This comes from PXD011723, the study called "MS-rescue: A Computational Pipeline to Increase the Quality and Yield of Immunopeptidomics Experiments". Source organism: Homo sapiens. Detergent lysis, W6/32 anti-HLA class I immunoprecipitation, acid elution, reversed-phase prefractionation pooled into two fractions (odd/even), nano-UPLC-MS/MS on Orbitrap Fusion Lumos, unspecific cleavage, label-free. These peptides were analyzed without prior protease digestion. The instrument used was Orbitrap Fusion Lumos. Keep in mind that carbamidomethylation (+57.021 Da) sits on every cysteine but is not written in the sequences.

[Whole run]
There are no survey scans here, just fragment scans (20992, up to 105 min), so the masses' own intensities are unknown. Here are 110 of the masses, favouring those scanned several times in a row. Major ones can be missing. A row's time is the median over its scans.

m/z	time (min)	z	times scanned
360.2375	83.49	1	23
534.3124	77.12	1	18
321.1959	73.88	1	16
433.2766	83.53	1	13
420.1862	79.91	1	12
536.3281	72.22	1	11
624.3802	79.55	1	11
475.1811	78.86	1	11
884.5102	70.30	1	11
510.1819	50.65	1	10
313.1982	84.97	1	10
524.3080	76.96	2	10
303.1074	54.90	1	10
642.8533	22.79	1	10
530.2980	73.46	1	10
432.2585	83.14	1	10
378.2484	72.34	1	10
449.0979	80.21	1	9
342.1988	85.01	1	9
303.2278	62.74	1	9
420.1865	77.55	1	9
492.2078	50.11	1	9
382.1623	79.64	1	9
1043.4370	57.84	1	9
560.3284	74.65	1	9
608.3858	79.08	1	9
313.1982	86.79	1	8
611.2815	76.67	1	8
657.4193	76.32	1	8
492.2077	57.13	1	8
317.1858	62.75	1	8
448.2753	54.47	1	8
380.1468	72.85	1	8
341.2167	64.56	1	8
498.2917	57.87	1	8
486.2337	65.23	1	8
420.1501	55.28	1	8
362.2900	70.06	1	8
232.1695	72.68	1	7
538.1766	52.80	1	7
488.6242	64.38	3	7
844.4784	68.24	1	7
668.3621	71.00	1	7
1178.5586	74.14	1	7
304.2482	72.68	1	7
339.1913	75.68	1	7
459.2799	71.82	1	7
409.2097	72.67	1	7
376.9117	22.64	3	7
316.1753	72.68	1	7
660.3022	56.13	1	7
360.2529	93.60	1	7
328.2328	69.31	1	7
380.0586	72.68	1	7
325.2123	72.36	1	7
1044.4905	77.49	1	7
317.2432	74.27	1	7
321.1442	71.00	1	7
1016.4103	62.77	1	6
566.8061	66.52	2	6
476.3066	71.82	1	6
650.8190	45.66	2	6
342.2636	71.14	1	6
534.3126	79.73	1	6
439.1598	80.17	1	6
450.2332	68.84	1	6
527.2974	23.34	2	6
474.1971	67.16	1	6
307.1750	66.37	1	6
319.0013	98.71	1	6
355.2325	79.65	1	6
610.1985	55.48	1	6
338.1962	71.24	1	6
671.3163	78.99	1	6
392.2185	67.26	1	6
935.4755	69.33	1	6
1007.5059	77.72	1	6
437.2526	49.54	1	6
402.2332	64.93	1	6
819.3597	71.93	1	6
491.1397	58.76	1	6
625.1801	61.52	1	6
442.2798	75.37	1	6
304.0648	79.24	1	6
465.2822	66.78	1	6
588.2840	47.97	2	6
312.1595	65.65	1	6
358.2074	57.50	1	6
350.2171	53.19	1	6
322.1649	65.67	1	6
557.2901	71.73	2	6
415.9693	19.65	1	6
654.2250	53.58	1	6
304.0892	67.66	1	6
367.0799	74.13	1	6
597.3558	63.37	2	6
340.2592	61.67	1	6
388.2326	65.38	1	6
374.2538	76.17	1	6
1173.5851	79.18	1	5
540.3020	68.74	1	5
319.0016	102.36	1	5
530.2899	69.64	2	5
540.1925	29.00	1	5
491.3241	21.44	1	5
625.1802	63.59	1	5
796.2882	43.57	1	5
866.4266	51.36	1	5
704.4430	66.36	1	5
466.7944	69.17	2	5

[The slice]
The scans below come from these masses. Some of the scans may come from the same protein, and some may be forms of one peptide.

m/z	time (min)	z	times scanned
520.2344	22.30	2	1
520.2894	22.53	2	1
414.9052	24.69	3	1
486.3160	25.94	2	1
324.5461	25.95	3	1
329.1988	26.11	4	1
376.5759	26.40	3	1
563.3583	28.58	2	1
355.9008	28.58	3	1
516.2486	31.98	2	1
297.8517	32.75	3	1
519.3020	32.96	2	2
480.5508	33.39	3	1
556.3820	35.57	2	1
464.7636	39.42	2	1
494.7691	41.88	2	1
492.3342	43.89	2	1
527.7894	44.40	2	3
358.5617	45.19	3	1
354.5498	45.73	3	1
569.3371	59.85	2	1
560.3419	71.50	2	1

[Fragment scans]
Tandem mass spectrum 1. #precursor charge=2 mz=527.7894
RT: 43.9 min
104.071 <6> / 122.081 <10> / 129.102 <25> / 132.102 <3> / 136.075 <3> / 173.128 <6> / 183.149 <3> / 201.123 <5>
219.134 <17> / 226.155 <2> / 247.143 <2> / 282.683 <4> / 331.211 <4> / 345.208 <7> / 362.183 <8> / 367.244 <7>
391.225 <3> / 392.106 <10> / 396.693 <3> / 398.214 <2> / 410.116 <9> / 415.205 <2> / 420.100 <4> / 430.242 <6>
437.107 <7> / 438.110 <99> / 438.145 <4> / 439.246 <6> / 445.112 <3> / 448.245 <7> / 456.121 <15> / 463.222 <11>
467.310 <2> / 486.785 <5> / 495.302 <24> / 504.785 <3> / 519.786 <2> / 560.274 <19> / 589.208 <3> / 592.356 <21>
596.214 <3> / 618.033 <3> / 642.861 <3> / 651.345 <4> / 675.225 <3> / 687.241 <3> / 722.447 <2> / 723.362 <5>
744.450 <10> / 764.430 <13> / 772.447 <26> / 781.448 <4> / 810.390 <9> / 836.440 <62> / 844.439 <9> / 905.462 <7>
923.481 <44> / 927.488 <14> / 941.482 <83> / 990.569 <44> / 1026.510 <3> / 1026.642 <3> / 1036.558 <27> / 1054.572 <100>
Assignments:
m/z 132.102: y1
m/z 183.149: a2
m/z 201.123: y2-H2O
m/z 219.134: y2
m/z 345.208: b6++
m/z 367.244: b3
m/z 463.222: y4
m/z 467.310: a4
m/z 495.302: b4
m/z 560.274: y5
m/z 592.356: b5
m/z 723.362: internal PRQPPM[Oxidation]
m/z 772.447: b7-CH4SO
m/z 836.440: b7
m/z 844.439: y7
m/z 905.462: b8-H2O
m/z 923.481: b8
m/z 941.482: y8
m/z 1054.572: p
Shortlist: {"LPRQPPM[Oxidation]SL": "99%"}

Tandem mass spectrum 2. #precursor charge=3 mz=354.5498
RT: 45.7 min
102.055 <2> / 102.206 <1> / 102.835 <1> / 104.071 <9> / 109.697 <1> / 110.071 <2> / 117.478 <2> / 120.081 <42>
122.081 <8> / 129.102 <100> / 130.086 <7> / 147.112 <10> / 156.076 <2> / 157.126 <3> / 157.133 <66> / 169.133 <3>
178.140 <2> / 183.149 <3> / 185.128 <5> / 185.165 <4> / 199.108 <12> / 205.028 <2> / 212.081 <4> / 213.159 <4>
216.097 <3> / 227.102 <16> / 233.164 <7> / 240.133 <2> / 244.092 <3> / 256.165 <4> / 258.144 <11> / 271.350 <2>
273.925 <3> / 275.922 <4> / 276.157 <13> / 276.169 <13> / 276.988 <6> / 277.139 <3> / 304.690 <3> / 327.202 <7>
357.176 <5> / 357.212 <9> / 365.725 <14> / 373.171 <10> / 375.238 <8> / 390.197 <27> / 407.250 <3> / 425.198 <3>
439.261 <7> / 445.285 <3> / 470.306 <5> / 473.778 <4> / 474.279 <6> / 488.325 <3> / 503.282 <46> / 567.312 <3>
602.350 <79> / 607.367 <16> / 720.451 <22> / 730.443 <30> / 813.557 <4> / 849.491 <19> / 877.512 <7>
Assignments:
m/z 102.055: Imm-E
m/z 120.081: Imm-F
m/z 129.102: y1-H2O
m/z 130.086: y1-NH3
m/z 147.112: y1
m/z 157.133: a2
m/z 185.128: b2
m/z 185.165: internal VL-CO
m/z 213.159: internal VL
m/z 216.097: internal NE-CO
m/z 244.092: internal NE
m/z 258.144: y2-H2O
m/z 276.157: y2
m/z 276.169: internal FK
m/z 327.202: internal VLN
m/z 357.176: internal LNE
m/z 357.212: y6-NH3++
m/z 365.725: y6++
m/z 373.171: y3-NH3
m/z 375.238: internal FKV
m/z 390.197: y3
m/z 439.261: y7++
m/z 488.325: internal IFKV
m/z 503.282: y4
m/z 602.350: y5
m/z 730.443: y6
m/z 877.512: y7
Shortlist: {"AIFKVLNEK": "99%"}

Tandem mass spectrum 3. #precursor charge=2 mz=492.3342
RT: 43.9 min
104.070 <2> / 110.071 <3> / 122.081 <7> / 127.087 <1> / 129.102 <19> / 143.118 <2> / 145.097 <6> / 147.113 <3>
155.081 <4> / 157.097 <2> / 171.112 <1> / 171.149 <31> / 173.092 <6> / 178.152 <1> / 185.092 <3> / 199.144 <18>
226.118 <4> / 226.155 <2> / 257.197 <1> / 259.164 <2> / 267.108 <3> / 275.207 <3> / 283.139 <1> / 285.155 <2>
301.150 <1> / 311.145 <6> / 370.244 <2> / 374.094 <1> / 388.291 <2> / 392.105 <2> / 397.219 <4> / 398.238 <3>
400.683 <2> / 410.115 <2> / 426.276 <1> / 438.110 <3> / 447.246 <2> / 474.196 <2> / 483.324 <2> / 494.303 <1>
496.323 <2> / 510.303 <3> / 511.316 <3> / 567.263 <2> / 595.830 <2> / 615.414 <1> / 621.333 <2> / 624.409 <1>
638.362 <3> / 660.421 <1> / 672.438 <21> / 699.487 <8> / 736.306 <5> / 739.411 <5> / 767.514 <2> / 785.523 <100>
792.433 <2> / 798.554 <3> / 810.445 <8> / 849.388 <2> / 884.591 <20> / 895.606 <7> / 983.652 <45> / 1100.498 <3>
Assignments:
m/z 129.102: y1-H2O
m/z 143.118: internal LG-CO
m/z 147.113: y1
m/z 171.112: internal LG
m/z 171.149: a2
m/z 199.144: b2
m/z 257.197: y2-H2O
m/z 275.207: y2
m/z 285.155: internal LGN
m/z 388.291: y3
m/z 398.238: internal LGNI
m/z 483.324: p-H2O++
m/z 615.414: y5
m/z 672.438: y6
m/z 785.523: y7
m/z 884.591: y8
Shortlist: {"VVLGNIIKK": "99%"}

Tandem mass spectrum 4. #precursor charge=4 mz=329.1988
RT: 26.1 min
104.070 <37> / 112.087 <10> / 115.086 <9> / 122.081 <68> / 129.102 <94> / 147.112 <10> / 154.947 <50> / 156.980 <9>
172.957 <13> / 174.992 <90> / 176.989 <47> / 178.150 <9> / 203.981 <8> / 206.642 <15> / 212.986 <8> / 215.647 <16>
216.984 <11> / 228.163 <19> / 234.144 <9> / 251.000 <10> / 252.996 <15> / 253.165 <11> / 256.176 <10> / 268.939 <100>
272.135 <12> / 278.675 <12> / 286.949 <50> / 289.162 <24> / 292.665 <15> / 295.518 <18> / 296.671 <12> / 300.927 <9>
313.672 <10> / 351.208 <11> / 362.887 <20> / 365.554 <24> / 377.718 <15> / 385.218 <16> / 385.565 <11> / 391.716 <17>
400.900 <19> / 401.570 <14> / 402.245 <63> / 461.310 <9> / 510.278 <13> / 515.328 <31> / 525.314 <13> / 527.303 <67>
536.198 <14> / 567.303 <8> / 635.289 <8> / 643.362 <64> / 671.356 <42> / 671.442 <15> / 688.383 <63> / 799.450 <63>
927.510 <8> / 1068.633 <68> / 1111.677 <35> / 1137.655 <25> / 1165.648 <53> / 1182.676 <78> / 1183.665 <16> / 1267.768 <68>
Assignments:
m/z 112.087: Imm-R-NH3
m/z 206.642: b3++
m/z 256.176: b2
m/z 292.665: b5++
m/z 385.218: y3-NH3
m/z 391.716: b7-NH3++
m/z 402.245: y3
m/z 510.278: b4-NH3
m/z 515.328: y4
m/z 527.303: b4
m/z 567.303: b5-NH3
m/z 643.362: a6
m/z 671.356: b6
m/z 799.450: b7
m/z 1068.633: b9
m/z 1165.648: b10-NH3
m/z 1182.676: b10
Shortlist: {"RVRDGSKIRNL": "99%"}

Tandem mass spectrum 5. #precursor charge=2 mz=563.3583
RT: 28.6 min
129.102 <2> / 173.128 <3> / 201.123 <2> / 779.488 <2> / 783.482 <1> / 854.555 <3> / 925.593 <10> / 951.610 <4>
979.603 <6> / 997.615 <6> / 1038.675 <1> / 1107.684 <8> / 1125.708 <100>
Assignments:
m/z 129.102: y1-H2O
m/z 173.128: a2
m/z 201.123: b2
m/z 783.482: b7
m/z 854.555: y7
m/z 925.593: y8
m/z 951.610: a9
m/z 979.603: b9
m/z 1038.675: y9
m/z 1125.708: p
Shortlist: {"SLANKRLPVK": "99%"}

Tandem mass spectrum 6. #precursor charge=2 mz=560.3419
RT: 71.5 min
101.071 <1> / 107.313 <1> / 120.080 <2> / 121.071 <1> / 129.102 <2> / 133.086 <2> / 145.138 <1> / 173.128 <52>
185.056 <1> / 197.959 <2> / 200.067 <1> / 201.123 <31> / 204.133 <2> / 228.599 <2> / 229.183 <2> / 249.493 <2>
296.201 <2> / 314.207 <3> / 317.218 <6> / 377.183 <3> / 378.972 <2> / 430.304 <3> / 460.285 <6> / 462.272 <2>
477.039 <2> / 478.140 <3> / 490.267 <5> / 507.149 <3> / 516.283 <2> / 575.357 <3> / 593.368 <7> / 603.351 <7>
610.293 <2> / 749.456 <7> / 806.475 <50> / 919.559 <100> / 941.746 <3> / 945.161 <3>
Assignments:
m/z 129.102: y1-H2O
m/z 173.128: a2
m/z 201.123: b2
m/z 204.133: y2
m/z 296.201: b3-H2O
m/z 314.207: b3
m/z 317.218: y3
m/z 377.183: internal GGVY
m/z 430.304: y4
m/z 460.285: y9++
m/z 593.368: y5
m/z 749.456: y7
m/z 806.475: y8
m/z 919.559: y9
Shortlist: {"TVLGGVYILGK": "99%"}

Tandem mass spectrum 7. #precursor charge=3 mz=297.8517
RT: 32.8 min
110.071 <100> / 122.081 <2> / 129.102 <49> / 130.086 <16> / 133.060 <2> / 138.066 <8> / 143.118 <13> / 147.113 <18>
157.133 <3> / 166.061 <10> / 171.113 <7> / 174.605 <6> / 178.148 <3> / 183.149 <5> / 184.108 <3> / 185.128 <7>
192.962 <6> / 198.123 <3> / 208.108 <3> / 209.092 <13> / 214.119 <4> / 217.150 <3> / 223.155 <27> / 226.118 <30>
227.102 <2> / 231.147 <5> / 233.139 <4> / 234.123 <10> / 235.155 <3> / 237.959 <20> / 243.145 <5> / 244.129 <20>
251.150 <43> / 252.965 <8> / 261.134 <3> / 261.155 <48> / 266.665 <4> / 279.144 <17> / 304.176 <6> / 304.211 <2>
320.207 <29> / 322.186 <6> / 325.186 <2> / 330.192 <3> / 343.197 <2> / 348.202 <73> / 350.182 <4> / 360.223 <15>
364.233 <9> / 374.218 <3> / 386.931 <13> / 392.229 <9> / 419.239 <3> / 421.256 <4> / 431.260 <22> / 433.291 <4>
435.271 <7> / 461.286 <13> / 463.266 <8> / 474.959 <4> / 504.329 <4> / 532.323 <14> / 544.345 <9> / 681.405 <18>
Assignments:
m/z 110.071: Imm-H
m/z 129.102: y1-H2O
m/z 130.086: y1-NH3
m/z 143.118: internal AV-CO
m/z 147.113: y1
m/z 157.133: internal IA-CO
m/z 171.113: internal AV
m/z 174.605: b3++
m/z 183.149: a2
m/z 185.128: internal IA
m/z 214.119: internal VN
m/z 223.155: internal LH-CO
m/z 231.147: b4++
m/z 243.145: y2-H2O
m/z 244.129: y2-NH3
m/z 251.150: internal LH
m/z 261.155: y2
m/z 266.665: b5++
m/z 320.207: a3
m/z 322.186: internal HIA
m/z 330.192: b3-H2O
m/z 343.197: y3-NH3
m/z 348.202: b3
m/z 360.223: y3
m/z 364.233: internal LHI
m/z 421.256: internal HIAV
m/z 431.260: y4
m/z 433.291: a4
m/z 435.271: internal LHIA
m/z 461.286: b4
m/z 504.329: a5
m/z 532.323: b5
m/z 544.345: y5
m/z 681.405: y6
Shortlist: {"PLHIAVNK": "99%"}

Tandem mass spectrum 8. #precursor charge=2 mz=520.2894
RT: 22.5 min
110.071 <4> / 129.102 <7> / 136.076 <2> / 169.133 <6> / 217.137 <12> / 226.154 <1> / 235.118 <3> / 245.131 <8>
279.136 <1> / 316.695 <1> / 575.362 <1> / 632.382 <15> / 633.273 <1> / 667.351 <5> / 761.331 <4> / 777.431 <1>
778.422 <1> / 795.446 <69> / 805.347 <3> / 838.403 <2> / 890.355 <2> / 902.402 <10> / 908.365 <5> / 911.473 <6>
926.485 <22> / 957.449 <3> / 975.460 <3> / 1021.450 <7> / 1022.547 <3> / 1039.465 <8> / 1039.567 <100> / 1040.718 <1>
Assignments:
m/z 129.102: y1-H2O
m/z 136.076: Imm-Y
m/z 217.137: a2
m/z 245.131: b2
m/z 316.695: y6++
m/z 575.362: y5
m/z 632.382: y6
m/z 777.431: y7-H2O
m/z 778.422: y7-NH3
m/z 795.446: y7
m/z 926.485: y8
m/z 1039.567: p
Shortlist: {"LMYGGSKRK": "99%"}
Probable co-eluting peptide: HPSSSHQM[Oxidation]L, charge 2, m/z 520.23; its peaks: b2 235.118, y2 279.136, b6 633.273, b7 761.331, y7 805.347, y8 902.402, b8 908.365

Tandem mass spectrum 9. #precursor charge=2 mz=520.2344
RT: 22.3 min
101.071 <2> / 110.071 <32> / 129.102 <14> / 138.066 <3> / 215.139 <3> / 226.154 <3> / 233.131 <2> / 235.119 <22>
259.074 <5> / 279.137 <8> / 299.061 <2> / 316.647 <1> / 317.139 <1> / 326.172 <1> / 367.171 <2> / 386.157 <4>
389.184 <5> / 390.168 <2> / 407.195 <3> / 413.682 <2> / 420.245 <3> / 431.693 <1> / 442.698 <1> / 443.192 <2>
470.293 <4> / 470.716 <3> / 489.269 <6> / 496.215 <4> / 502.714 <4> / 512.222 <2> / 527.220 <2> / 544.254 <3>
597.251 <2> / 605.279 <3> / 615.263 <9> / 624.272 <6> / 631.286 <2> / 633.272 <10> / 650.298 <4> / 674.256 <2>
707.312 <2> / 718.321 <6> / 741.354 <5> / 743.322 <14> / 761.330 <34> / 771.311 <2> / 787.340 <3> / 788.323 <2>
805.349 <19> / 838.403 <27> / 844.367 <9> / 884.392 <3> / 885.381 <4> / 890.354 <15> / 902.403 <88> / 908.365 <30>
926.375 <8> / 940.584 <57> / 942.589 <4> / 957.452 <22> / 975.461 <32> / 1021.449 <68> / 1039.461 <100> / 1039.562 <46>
Assignments:
m/z 101.071: Imm-Q
m/z 110.071: Imm-H
m/z 215.139: y2-CH4SO
m/z 235.119: b2
m/z 279.137: y2
m/z 317.139: b6++
m/z 389.184: y3-H2O
m/z 390.168: y3-NH3
m/z 407.195: y3
m/z 442.698: y8-H2O++
m/z 443.192: y8-NH3++
m/z 496.215: b5
m/z 544.254: y4
m/z 605.279: a6
m/z 615.263: b6-H2O
m/z 624.272: internal PSSSHQ
m/z 631.286: y5
m/z 633.272: b6
m/z 718.321: y6
m/z 741.354: y7-CH4SO
m/z 743.322: b7-H2O
m/z 761.330: b7
m/z 787.340: y7-H2O
m/z 788.323: y7-NH3
m/z 805.349: y7
m/z 838.403: y8-CH4SO
m/z 844.367: b8-CH4SO
m/z 884.392: y8-H2O
m/z 885.381: y8-NH3
m/z 890.354: b8-H2O
m/z 902.403: y8
m/z 908.365: b8
m/z 1039.461: p
Shortlist: {"HPSSSHQM[Oxidation]L": "99%"}

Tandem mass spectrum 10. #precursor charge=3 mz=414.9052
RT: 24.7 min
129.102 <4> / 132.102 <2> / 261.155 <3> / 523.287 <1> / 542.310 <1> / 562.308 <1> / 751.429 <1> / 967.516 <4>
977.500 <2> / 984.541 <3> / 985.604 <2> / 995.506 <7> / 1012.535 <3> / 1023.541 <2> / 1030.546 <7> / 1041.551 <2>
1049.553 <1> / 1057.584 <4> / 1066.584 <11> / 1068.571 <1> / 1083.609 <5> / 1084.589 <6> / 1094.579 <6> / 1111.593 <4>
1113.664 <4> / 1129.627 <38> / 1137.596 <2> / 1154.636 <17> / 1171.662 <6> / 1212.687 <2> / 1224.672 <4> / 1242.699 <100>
Assignments: none made
Shortlist: no confident match

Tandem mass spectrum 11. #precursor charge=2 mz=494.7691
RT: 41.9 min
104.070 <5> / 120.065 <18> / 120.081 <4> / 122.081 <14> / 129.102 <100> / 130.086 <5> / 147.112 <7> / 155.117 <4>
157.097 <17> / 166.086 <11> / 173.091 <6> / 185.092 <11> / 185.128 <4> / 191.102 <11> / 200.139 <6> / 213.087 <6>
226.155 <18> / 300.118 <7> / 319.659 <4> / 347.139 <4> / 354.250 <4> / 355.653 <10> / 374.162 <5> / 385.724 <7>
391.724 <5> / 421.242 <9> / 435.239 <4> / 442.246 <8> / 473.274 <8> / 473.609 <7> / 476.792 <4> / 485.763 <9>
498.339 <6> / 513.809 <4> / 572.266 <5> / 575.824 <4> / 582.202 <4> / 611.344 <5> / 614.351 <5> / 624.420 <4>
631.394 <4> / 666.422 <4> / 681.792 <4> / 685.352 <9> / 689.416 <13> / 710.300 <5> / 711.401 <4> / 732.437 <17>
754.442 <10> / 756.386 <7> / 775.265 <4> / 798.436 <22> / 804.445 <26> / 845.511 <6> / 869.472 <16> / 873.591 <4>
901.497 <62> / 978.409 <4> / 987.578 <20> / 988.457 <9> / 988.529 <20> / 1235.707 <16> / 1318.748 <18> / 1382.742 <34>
Assignments:
m/z 120.065: y1
m/z 157.097: a2
m/z 173.091: y2-H2O
m/z 185.092: b2
m/z 191.102: y2
m/z 300.118: b3
m/z 435.239: b9++
m/z 442.246: y9-H2O++
m/z 485.763: p-H2O++
m/z 572.266: b6
m/z 685.352: b7
m/z 689.416: y7
m/z 798.436: b8
m/z 804.445: y8
m/z 869.472: b9
m/z 901.497: y9
m/z 988.529: p
Shortlist: {"SPDGSKILAT": "99%"}

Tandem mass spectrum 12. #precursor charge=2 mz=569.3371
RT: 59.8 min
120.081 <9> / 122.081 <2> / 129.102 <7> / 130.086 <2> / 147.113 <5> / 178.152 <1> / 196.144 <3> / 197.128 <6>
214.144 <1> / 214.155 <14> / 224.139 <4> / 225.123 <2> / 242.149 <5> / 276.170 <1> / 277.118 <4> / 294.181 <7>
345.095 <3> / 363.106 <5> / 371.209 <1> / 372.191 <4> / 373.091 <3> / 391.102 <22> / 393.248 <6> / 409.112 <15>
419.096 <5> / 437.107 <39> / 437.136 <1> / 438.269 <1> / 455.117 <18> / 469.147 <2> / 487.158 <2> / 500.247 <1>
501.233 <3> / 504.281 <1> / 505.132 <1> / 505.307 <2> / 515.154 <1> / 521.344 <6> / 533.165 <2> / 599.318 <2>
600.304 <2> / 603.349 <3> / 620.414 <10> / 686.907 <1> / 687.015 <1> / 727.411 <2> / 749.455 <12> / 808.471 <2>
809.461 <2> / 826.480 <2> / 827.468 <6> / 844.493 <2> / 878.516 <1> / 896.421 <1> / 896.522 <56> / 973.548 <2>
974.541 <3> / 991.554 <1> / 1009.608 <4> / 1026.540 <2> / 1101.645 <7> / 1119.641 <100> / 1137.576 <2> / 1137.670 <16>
Assignments:
m/z 120.081: Imm-F
m/z 129.102: y1-H2O
m/z 130.086: y1-NH3
m/z 147.113: y1
m/z 214.155: a2
m/z 224.139: b2-H2O
m/z 225.123: b2-NH3
m/z 242.149: b2
m/z 276.170: y2-H2O
m/z 294.181: y2
m/z 371.209: b3-H2O
m/z 372.191: b3-NH3
m/z 393.248: y3
m/z 500.247: b4-H2O
m/z 501.233: b4-NH3
m/z 504.281: internal FEVK
m/z 505.307: y8++
m/z 521.344: y4
m/z 599.318: b5-H2O
m/z 600.304: b5-NH3
m/z 620.414: y5
m/z 727.411: b6-H2O
m/z 749.455: y6
m/z 826.480: b7-H2O
m/z 827.468: b7-NH3
m/z 844.493: b7
m/z 878.516: y7-H2O
m/z 896.522: y7
m/z 973.548: b8-H2O
m/z 974.541: b8-NH3
m/z 991.554: b8
m/z 1009.608: y8
m/z 1137.670: p
Shortlist: {"QLFEVKVFK": "99%"}

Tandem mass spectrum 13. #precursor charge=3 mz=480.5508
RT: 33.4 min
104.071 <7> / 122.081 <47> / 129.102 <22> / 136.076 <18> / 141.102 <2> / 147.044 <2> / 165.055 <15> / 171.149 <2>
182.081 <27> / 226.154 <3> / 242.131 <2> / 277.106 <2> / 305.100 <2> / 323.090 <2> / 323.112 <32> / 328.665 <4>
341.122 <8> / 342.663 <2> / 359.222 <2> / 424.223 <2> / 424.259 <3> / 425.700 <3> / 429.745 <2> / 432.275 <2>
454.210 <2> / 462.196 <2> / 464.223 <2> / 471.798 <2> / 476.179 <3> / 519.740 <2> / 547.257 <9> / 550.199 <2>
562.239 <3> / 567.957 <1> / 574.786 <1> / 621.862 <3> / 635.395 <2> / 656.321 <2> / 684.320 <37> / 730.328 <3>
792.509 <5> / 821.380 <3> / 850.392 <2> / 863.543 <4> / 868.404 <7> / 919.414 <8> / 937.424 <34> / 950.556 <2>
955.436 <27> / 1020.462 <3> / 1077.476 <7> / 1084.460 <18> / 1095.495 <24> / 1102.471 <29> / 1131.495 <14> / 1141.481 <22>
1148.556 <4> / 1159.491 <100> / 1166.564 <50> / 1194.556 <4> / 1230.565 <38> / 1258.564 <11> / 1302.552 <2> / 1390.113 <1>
Assignments:
m/z 136.076: Imm-Y
m/z 182.081: y1
m/z 342.663: b5++
m/z 425.700: b7-H2O++
m/z 476.179: internal PSSM[Oxidation]G
m/z 547.257: b4
m/z 656.321: a5
m/z 684.320: b5
m/z 850.392: b7-H2O
m/z 868.404: b7
m/z 937.424: b8-H2O
m/z 955.436: b8
m/z 1084.460: b9-H2O
m/z 1095.495: b10-CH4SO
m/z 1102.471: b9
m/z 1131.495: a10
m/z 1141.481: b10-H2O
m/z 1159.491: b10
m/z 1194.556: b11-CH4SO
m/z 1230.565: a11
m/z 1258.564: b11
Shortlist: {"FRQDHPSSM[Oxidation]GVY": "99%"}

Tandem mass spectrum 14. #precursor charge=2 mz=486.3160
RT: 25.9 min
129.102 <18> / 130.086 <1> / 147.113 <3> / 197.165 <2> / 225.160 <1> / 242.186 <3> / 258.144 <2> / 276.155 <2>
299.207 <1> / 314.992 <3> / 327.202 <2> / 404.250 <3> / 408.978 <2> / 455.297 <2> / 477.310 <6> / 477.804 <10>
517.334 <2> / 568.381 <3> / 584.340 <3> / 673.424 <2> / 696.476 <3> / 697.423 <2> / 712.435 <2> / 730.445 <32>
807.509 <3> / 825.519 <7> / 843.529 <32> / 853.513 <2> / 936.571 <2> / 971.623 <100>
Assignments:
m/z 129.102: y1-H2O
m/z 130.086: y1-NH3
m/z 147.113: y1
m/z 225.160: b2-NH3
m/z 242.186: b2
m/z 258.144: y2-H2O
m/z 276.155: y2
m/z 299.207: b3
m/z 327.202: internal LGGV
m/z 404.250: y3
m/z 455.297: b5
m/z 477.310: p-H2O++
m/z 477.804: p-NH3++
m/z 517.334: y4
m/z 568.381: b6
m/z 673.424: y6
m/z 696.476: b7
m/z 712.435: y7-H2O
m/z 730.445: y7
m/z 807.509: b8-H2O
m/z 825.519: b8
m/z 843.529: y8
m/z 971.623: p
Shortlist: {"KLGGVIKEK": "99%"}

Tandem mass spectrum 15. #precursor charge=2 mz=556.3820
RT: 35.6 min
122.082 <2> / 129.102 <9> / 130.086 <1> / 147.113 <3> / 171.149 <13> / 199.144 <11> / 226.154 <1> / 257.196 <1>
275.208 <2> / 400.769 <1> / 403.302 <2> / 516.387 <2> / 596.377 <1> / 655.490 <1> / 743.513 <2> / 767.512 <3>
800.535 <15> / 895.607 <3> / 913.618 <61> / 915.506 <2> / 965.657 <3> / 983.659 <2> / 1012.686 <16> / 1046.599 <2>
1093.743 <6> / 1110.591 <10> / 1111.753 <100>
Compared with scan 3, this peptide measures about 128.10 Da heavier. Recurring here: scan 3's b2, y1 and y2. Moved by the same mass: that scan's y3 to 516.387 (y4 here), y5 to 743.513 (y6 here), y6 to 800.535 (y7 here), y7 to 913.618 (y8 here), y8 to 1012.686 (y9 here).
Assignments:
m/z 129.102: y1-H2O
m/z 130.086: y1-NH3
m/z 147.113: y1
m/z 171.149: a2
m/z 199.144: b2
m/z 257.196: y2-H2O
m/z 275.208: y2
m/z 400.769: y7++
m/z 403.302: y3
m/z 516.387: y4
m/z 596.377: b6
m/z 743.513: y6
m/z 800.535: y7
m/z 913.618: y8
m/z 965.657: b9
m/z 1012.686: y9
m/z 1111.753: p
Shortlist: {"VVLGNIIKKK": "99%"}

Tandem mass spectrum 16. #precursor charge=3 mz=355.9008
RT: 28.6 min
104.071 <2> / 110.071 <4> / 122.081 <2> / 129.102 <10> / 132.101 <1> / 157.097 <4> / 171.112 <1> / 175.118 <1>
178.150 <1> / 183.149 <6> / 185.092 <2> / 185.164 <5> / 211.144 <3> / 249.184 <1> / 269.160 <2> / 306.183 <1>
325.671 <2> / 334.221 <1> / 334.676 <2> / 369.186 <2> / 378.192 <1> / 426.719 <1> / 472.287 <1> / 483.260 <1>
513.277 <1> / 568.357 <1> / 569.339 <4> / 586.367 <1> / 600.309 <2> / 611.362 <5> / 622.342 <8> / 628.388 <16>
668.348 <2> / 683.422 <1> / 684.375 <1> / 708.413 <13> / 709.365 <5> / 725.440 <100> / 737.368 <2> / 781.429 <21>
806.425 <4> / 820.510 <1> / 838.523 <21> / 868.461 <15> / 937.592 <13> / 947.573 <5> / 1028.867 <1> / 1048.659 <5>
Assignments:
m/z 175.118: y1
m/z 211.144: b2-NH3
m/z 306.183: y5-NH3++
m/z 611.362: y5-NH3
m/z 628.388: y5
m/z 708.413: y6-NH3
m/z 725.440: y6
m/z 820.510: y7-H2O
m/z 838.523: y7
m/z 937.592: y8
Shortlist: {"KVIPPIRSR": "99%"}

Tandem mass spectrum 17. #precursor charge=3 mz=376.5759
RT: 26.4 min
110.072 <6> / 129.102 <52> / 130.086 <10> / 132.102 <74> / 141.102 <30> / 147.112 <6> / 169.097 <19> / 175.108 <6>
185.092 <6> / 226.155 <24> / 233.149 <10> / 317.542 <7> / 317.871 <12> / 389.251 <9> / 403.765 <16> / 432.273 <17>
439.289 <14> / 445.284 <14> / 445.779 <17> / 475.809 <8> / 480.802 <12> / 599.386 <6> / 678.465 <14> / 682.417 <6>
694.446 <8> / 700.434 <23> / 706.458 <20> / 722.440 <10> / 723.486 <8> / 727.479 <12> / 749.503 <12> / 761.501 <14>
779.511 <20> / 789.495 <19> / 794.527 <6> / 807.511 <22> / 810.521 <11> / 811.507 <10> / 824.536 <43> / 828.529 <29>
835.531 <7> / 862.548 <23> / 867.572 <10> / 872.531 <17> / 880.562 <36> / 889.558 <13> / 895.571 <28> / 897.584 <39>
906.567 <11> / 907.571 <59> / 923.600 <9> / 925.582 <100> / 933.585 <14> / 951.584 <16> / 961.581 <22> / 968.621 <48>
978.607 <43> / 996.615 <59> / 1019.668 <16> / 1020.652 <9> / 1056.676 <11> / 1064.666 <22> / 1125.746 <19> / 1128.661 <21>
Assignments:
m/z 132.102: y1
m/z 141.102: a2
m/z 169.097: b2
m/z 233.149: y2
m/z 389.251: b7-NH3++
m/z 439.289: b8-H2O++
m/z 723.486: internal PKKKIQ
m/z 794.527: b7
m/z 867.572: a8
m/z 895.571: b8
m/z 968.621: a9
m/z 978.607: b9-H2O
m/z 996.615: b9
m/z 1056.676: y9
Shortlist: {"APKKKIQTTL": "95%"}

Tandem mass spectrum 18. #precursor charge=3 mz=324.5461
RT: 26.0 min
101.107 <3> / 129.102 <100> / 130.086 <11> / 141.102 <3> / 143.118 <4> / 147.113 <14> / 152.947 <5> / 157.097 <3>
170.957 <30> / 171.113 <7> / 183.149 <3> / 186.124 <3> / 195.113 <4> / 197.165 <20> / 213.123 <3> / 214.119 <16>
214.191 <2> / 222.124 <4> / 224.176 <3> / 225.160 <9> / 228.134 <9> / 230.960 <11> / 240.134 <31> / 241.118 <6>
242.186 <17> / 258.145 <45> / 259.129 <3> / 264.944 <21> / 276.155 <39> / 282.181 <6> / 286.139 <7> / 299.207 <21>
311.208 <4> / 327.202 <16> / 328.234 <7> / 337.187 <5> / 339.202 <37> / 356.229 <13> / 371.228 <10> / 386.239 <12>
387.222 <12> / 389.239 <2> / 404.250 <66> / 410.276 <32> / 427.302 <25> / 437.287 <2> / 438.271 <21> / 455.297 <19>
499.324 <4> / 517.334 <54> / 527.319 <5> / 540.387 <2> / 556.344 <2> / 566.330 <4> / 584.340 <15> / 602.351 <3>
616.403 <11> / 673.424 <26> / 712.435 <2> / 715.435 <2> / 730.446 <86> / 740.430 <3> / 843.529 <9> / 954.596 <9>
The same neutral mass as scan 14, in a different charge state and at about the same time. Shared peaks include scan 14's b5, y1, y2, y3, y4, y6, y7 and y8.
Assignments:
m/z 101.107: a1
m/z 129.102: y1-H2O
m/z 130.086: y1-NH3
m/z 141.102: b3-H2O++
m/z 143.118: internal LG-CO
m/z 147.113: y1
m/z 157.097: internal GV
m/z 171.113: internal LG
m/z 214.119: internal GGV
m/z 214.191: a2
m/z 224.176: b2-H2O
m/z 225.160: b2-NH3
m/z 228.134: internal LGG
m/z 242.186: b2
m/z 258.145: y2-H2O
m/z 259.129: y2-NH3
m/z 276.155: y2
m/z 282.181: b3-NH3
m/z 299.207: b3
m/z 327.202: internal LGGV
m/z 328.234: a4
m/z 339.202: b4-NH3
m/z 356.229: b4
m/z 371.228: internal IKE
m/z 386.239: y3-H2O
m/z 387.222: y3-NH3
m/z 404.250: y3
m/z 427.302: a5
m/z 437.287: b5-H2O
m/z 438.271: b5-NH3
m/z 455.297: b5
m/z 499.324: y4-H2O
m/z 517.334: y4
m/z 616.403: y5
m/z 673.424: y6
m/z 712.435: y7-H2O
m/z 730.446: y7
m/z 843.529: y8
Shortlist: {"KLGGVIKEK": "99%"}

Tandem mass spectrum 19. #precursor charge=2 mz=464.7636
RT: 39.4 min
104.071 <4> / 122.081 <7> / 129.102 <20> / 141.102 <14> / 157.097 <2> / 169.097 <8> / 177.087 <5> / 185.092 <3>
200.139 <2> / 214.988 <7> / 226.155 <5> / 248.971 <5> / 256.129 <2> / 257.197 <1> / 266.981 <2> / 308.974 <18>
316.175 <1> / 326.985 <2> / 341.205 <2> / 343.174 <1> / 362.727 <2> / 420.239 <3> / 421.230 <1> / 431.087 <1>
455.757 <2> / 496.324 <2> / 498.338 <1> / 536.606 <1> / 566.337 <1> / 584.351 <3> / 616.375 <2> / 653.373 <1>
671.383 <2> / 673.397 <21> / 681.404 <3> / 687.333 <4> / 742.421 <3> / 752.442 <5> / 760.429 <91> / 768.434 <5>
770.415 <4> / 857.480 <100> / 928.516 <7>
Assignments:
m/z 141.102: a2
m/z 157.097: internal PS-CO
m/z 169.097: b2
m/z 177.087: y2
m/z 185.092: internal PS
m/z 256.129: b3
m/z 420.239: b9++
m/z 455.757: p-H2O++
m/z 616.375: y6
m/z 673.397: y7
m/z 742.421: y8-H2O
m/z 752.442: b8
m/z 760.429: y8
m/z 857.480: y9
m/z 928.516: p
Shortlist: {"APSGGRLLSA": "99%"}

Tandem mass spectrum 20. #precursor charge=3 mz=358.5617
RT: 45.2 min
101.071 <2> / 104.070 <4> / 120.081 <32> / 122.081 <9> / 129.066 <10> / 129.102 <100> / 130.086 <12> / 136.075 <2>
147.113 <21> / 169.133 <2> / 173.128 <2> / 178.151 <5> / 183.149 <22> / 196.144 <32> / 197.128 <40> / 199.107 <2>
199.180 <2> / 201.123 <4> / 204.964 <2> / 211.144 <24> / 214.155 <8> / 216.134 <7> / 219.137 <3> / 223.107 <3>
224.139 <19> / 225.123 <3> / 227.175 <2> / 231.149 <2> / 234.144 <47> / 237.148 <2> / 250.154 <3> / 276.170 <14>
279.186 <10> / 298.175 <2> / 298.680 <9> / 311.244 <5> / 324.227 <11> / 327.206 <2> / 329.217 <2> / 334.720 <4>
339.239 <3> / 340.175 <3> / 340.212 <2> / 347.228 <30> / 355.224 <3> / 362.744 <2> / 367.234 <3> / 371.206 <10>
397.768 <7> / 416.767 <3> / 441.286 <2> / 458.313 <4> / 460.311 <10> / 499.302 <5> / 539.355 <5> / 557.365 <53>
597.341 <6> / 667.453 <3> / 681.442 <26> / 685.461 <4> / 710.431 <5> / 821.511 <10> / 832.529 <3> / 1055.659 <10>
Assignments:
m/z 101.071: a1
m/z 120.081: Imm-F
m/z 129.102: y1-H2O
m/z 130.086: y1-NH3
m/z 147.113: y1
m/z 173.128: internal IS-CO
m/z 183.149: internal PI-CO
m/z 199.180: internal II-CO
m/z 201.123: internal IS
m/z 211.144: internal PI
m/z 214.155: a2
m/z 216.134: y2-H2O
m/z 224.139: b2-H2O
m/z 225.123: b2-NH3
m/z 227.175: internal II
m/z 234.144: y2
m/z 250.154: b4-H2O++
m/z 276.170: internal FK
m/z 279.186: y5++
m/z 298.680: b5-H2O++
m/z 324.227: internal PII
m/z 329.217: y3-H2O
m/z 334.720: y6-NH3++
m/z 339.239: internal KPI
m/z 347.228: y3
m/z 355.224: b6-H2O++
m/z 371.206: b3-H2O
m/z 416.767: y7++
m/z 460.311: y4
m/z 499.302: b4-H2O
m/z 539.355: y5-H2O
m/z 557.365: y5
m/z 597.341: b5-NH3
m/z 667.453: y6-H2O
m/z 685.461: y6
m/z 832.529: y7
Shortlist: {"QIFKPIISK": "99%"}

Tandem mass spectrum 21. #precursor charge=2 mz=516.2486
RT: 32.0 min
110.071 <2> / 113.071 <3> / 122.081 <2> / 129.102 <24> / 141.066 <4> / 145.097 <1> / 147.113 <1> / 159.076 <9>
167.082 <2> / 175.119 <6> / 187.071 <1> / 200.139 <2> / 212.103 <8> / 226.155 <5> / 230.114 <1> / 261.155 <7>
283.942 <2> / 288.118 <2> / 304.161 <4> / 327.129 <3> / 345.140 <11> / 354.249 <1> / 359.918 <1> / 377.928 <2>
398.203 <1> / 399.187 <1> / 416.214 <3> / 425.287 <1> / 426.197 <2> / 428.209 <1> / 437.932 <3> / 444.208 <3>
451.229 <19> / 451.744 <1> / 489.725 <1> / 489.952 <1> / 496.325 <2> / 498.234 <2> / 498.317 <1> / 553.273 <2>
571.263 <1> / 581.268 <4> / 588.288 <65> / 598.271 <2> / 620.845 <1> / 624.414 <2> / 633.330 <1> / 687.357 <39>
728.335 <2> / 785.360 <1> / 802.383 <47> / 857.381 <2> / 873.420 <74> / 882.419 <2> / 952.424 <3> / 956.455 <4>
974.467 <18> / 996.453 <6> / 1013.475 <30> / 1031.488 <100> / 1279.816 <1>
Assignments:
m/z 110.071: Imm-H
m/z 141.066: b2-H2O
m/z 159.076: b2
m/z 175.119: y1
m/z 187.071: internal AD
m/z 212.103: b3-H2O
m/z 230.114: b3
m/z 288.118: internal TAD
m/z 304.161: y2
m/z 327.129: b4-H2O
m/z 345.140: b4
m/z 416.214: a5
m/z 426.197: b5-H2O
m/z 428.209: y7-H2O++
m/z 444.208: b5
m/z 451.229: y3
m/z 553.273: a6
m/z 571.263: y4-NH3
m/z 581.268: b6
m/z 588.288: y4
m/z 687.357: y5
m/z 728.335: b7
m/z 785.360: y6-NH3
m/z 802.383: y6
m/z 857.381: b8
m/z 873.420: y7
m/z 956.455: y8-H2O
m/z 974.467: y8
m/z 1031.488: p
Shortlist: {"GTADVHFER": "99%"}

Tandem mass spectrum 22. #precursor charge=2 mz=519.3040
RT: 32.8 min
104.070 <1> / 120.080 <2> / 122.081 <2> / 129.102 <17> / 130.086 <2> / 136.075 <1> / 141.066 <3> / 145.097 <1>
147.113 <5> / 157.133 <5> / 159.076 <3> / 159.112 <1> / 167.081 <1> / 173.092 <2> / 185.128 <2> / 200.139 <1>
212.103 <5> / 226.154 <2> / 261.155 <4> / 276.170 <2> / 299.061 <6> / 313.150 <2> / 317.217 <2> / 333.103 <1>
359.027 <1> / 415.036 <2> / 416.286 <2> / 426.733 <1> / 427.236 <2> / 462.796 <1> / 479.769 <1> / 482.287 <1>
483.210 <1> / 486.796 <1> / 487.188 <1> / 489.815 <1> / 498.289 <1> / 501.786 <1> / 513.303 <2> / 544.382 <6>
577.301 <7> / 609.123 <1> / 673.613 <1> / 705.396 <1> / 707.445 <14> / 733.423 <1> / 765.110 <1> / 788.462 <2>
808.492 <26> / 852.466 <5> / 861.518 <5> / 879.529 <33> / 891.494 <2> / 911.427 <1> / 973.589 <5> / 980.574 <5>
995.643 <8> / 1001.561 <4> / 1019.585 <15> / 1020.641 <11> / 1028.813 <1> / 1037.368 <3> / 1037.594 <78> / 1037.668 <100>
Assignments:
m/z 129.102: y1-H2O
m/z 130.086: y1-NH3
m/z 136.075: Imm-Y
m/z 141.066: b2-H2O
m/z 147.113: y1
m/z 159.076: b2
m/z 212.103: b3-H2O
m/z 313.150: b4-H2O
m/z 317.217: y3
m/z 416.286: y4
m/z 544.382: y5
m/z 707.445: y6
m/z 808.492: y7
m/z 861.518: y8-H2O
m/z 879.529: y8
m/z 891.494: b9
m/z 980.574: y9
m/z 1037.594: p
Shortlist: {"GTATYKVGLK": "99%"}

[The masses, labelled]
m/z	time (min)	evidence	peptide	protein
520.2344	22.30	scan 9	HPSSSHQM[Oxidation]L	ARID2
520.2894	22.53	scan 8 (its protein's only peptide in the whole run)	LMYGGSKRK	SLA (rests on one peptide)
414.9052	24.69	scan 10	unknown	-
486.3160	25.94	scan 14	KLGGVIKEK	NOP58
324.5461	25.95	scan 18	KLGGVIKEK	NOP58
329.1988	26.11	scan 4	RVRDGSKIRNL	RPP25L
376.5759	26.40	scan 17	APKKKIQTTL	MCM10
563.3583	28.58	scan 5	SLANKRLPVK	NOL7
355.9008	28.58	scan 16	KVIPPIRSR	RFC3
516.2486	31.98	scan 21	GTADVHFER	ALYREF
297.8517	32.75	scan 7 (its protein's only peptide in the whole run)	PLHIAVNK	MIB1 (rests on one peptide)
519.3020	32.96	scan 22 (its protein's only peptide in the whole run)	GTATYKVGLK	UBR2 (rests on one peptide)
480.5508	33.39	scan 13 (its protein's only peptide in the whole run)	FRQDHPSSM[Oxidation]GVY	EWSR1 (rests on one peptide)
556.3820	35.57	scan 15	VVLGNIIKKK	KCNAB2
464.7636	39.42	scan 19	APSGGRLLSA	AAAS
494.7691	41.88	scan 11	SPDGSKILAT	AAAS
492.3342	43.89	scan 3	VVLGNIIKK	KCNAB2
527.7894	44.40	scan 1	LPRQPPM[Oxidation]SL	FLII
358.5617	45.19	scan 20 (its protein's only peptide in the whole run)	QIFKPIISK	HDAC2 (rests on one peptide)
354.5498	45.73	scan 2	AIFKVLNEK	NOP58
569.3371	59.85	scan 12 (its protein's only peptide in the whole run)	QLFEVKVFK	RNASEH2B (rests on one peptide)
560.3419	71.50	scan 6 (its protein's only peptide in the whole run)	TVLGGVYILGK	PEX3 (rests on one peptide)

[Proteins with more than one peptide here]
- Scans 2, 14 and 18: 2 peptides of Nucleolar protein 58 (NOP58, Q9Y2X3). These scans cover residues 12-20 and 93-101 of its 529 residues.
- Scans 3 and 15: 2 peptides of Voltage-gated potassium channel subunit beta-2 (KCNAB2, Q13303). These scans cover residues 97-106 of its 367 residues.
- Scans 11 and 19: 2 peptides of Aladin (AAAS, Q9NRG9). These scans cover residues 253-262 and 296-305 of its 546 residues.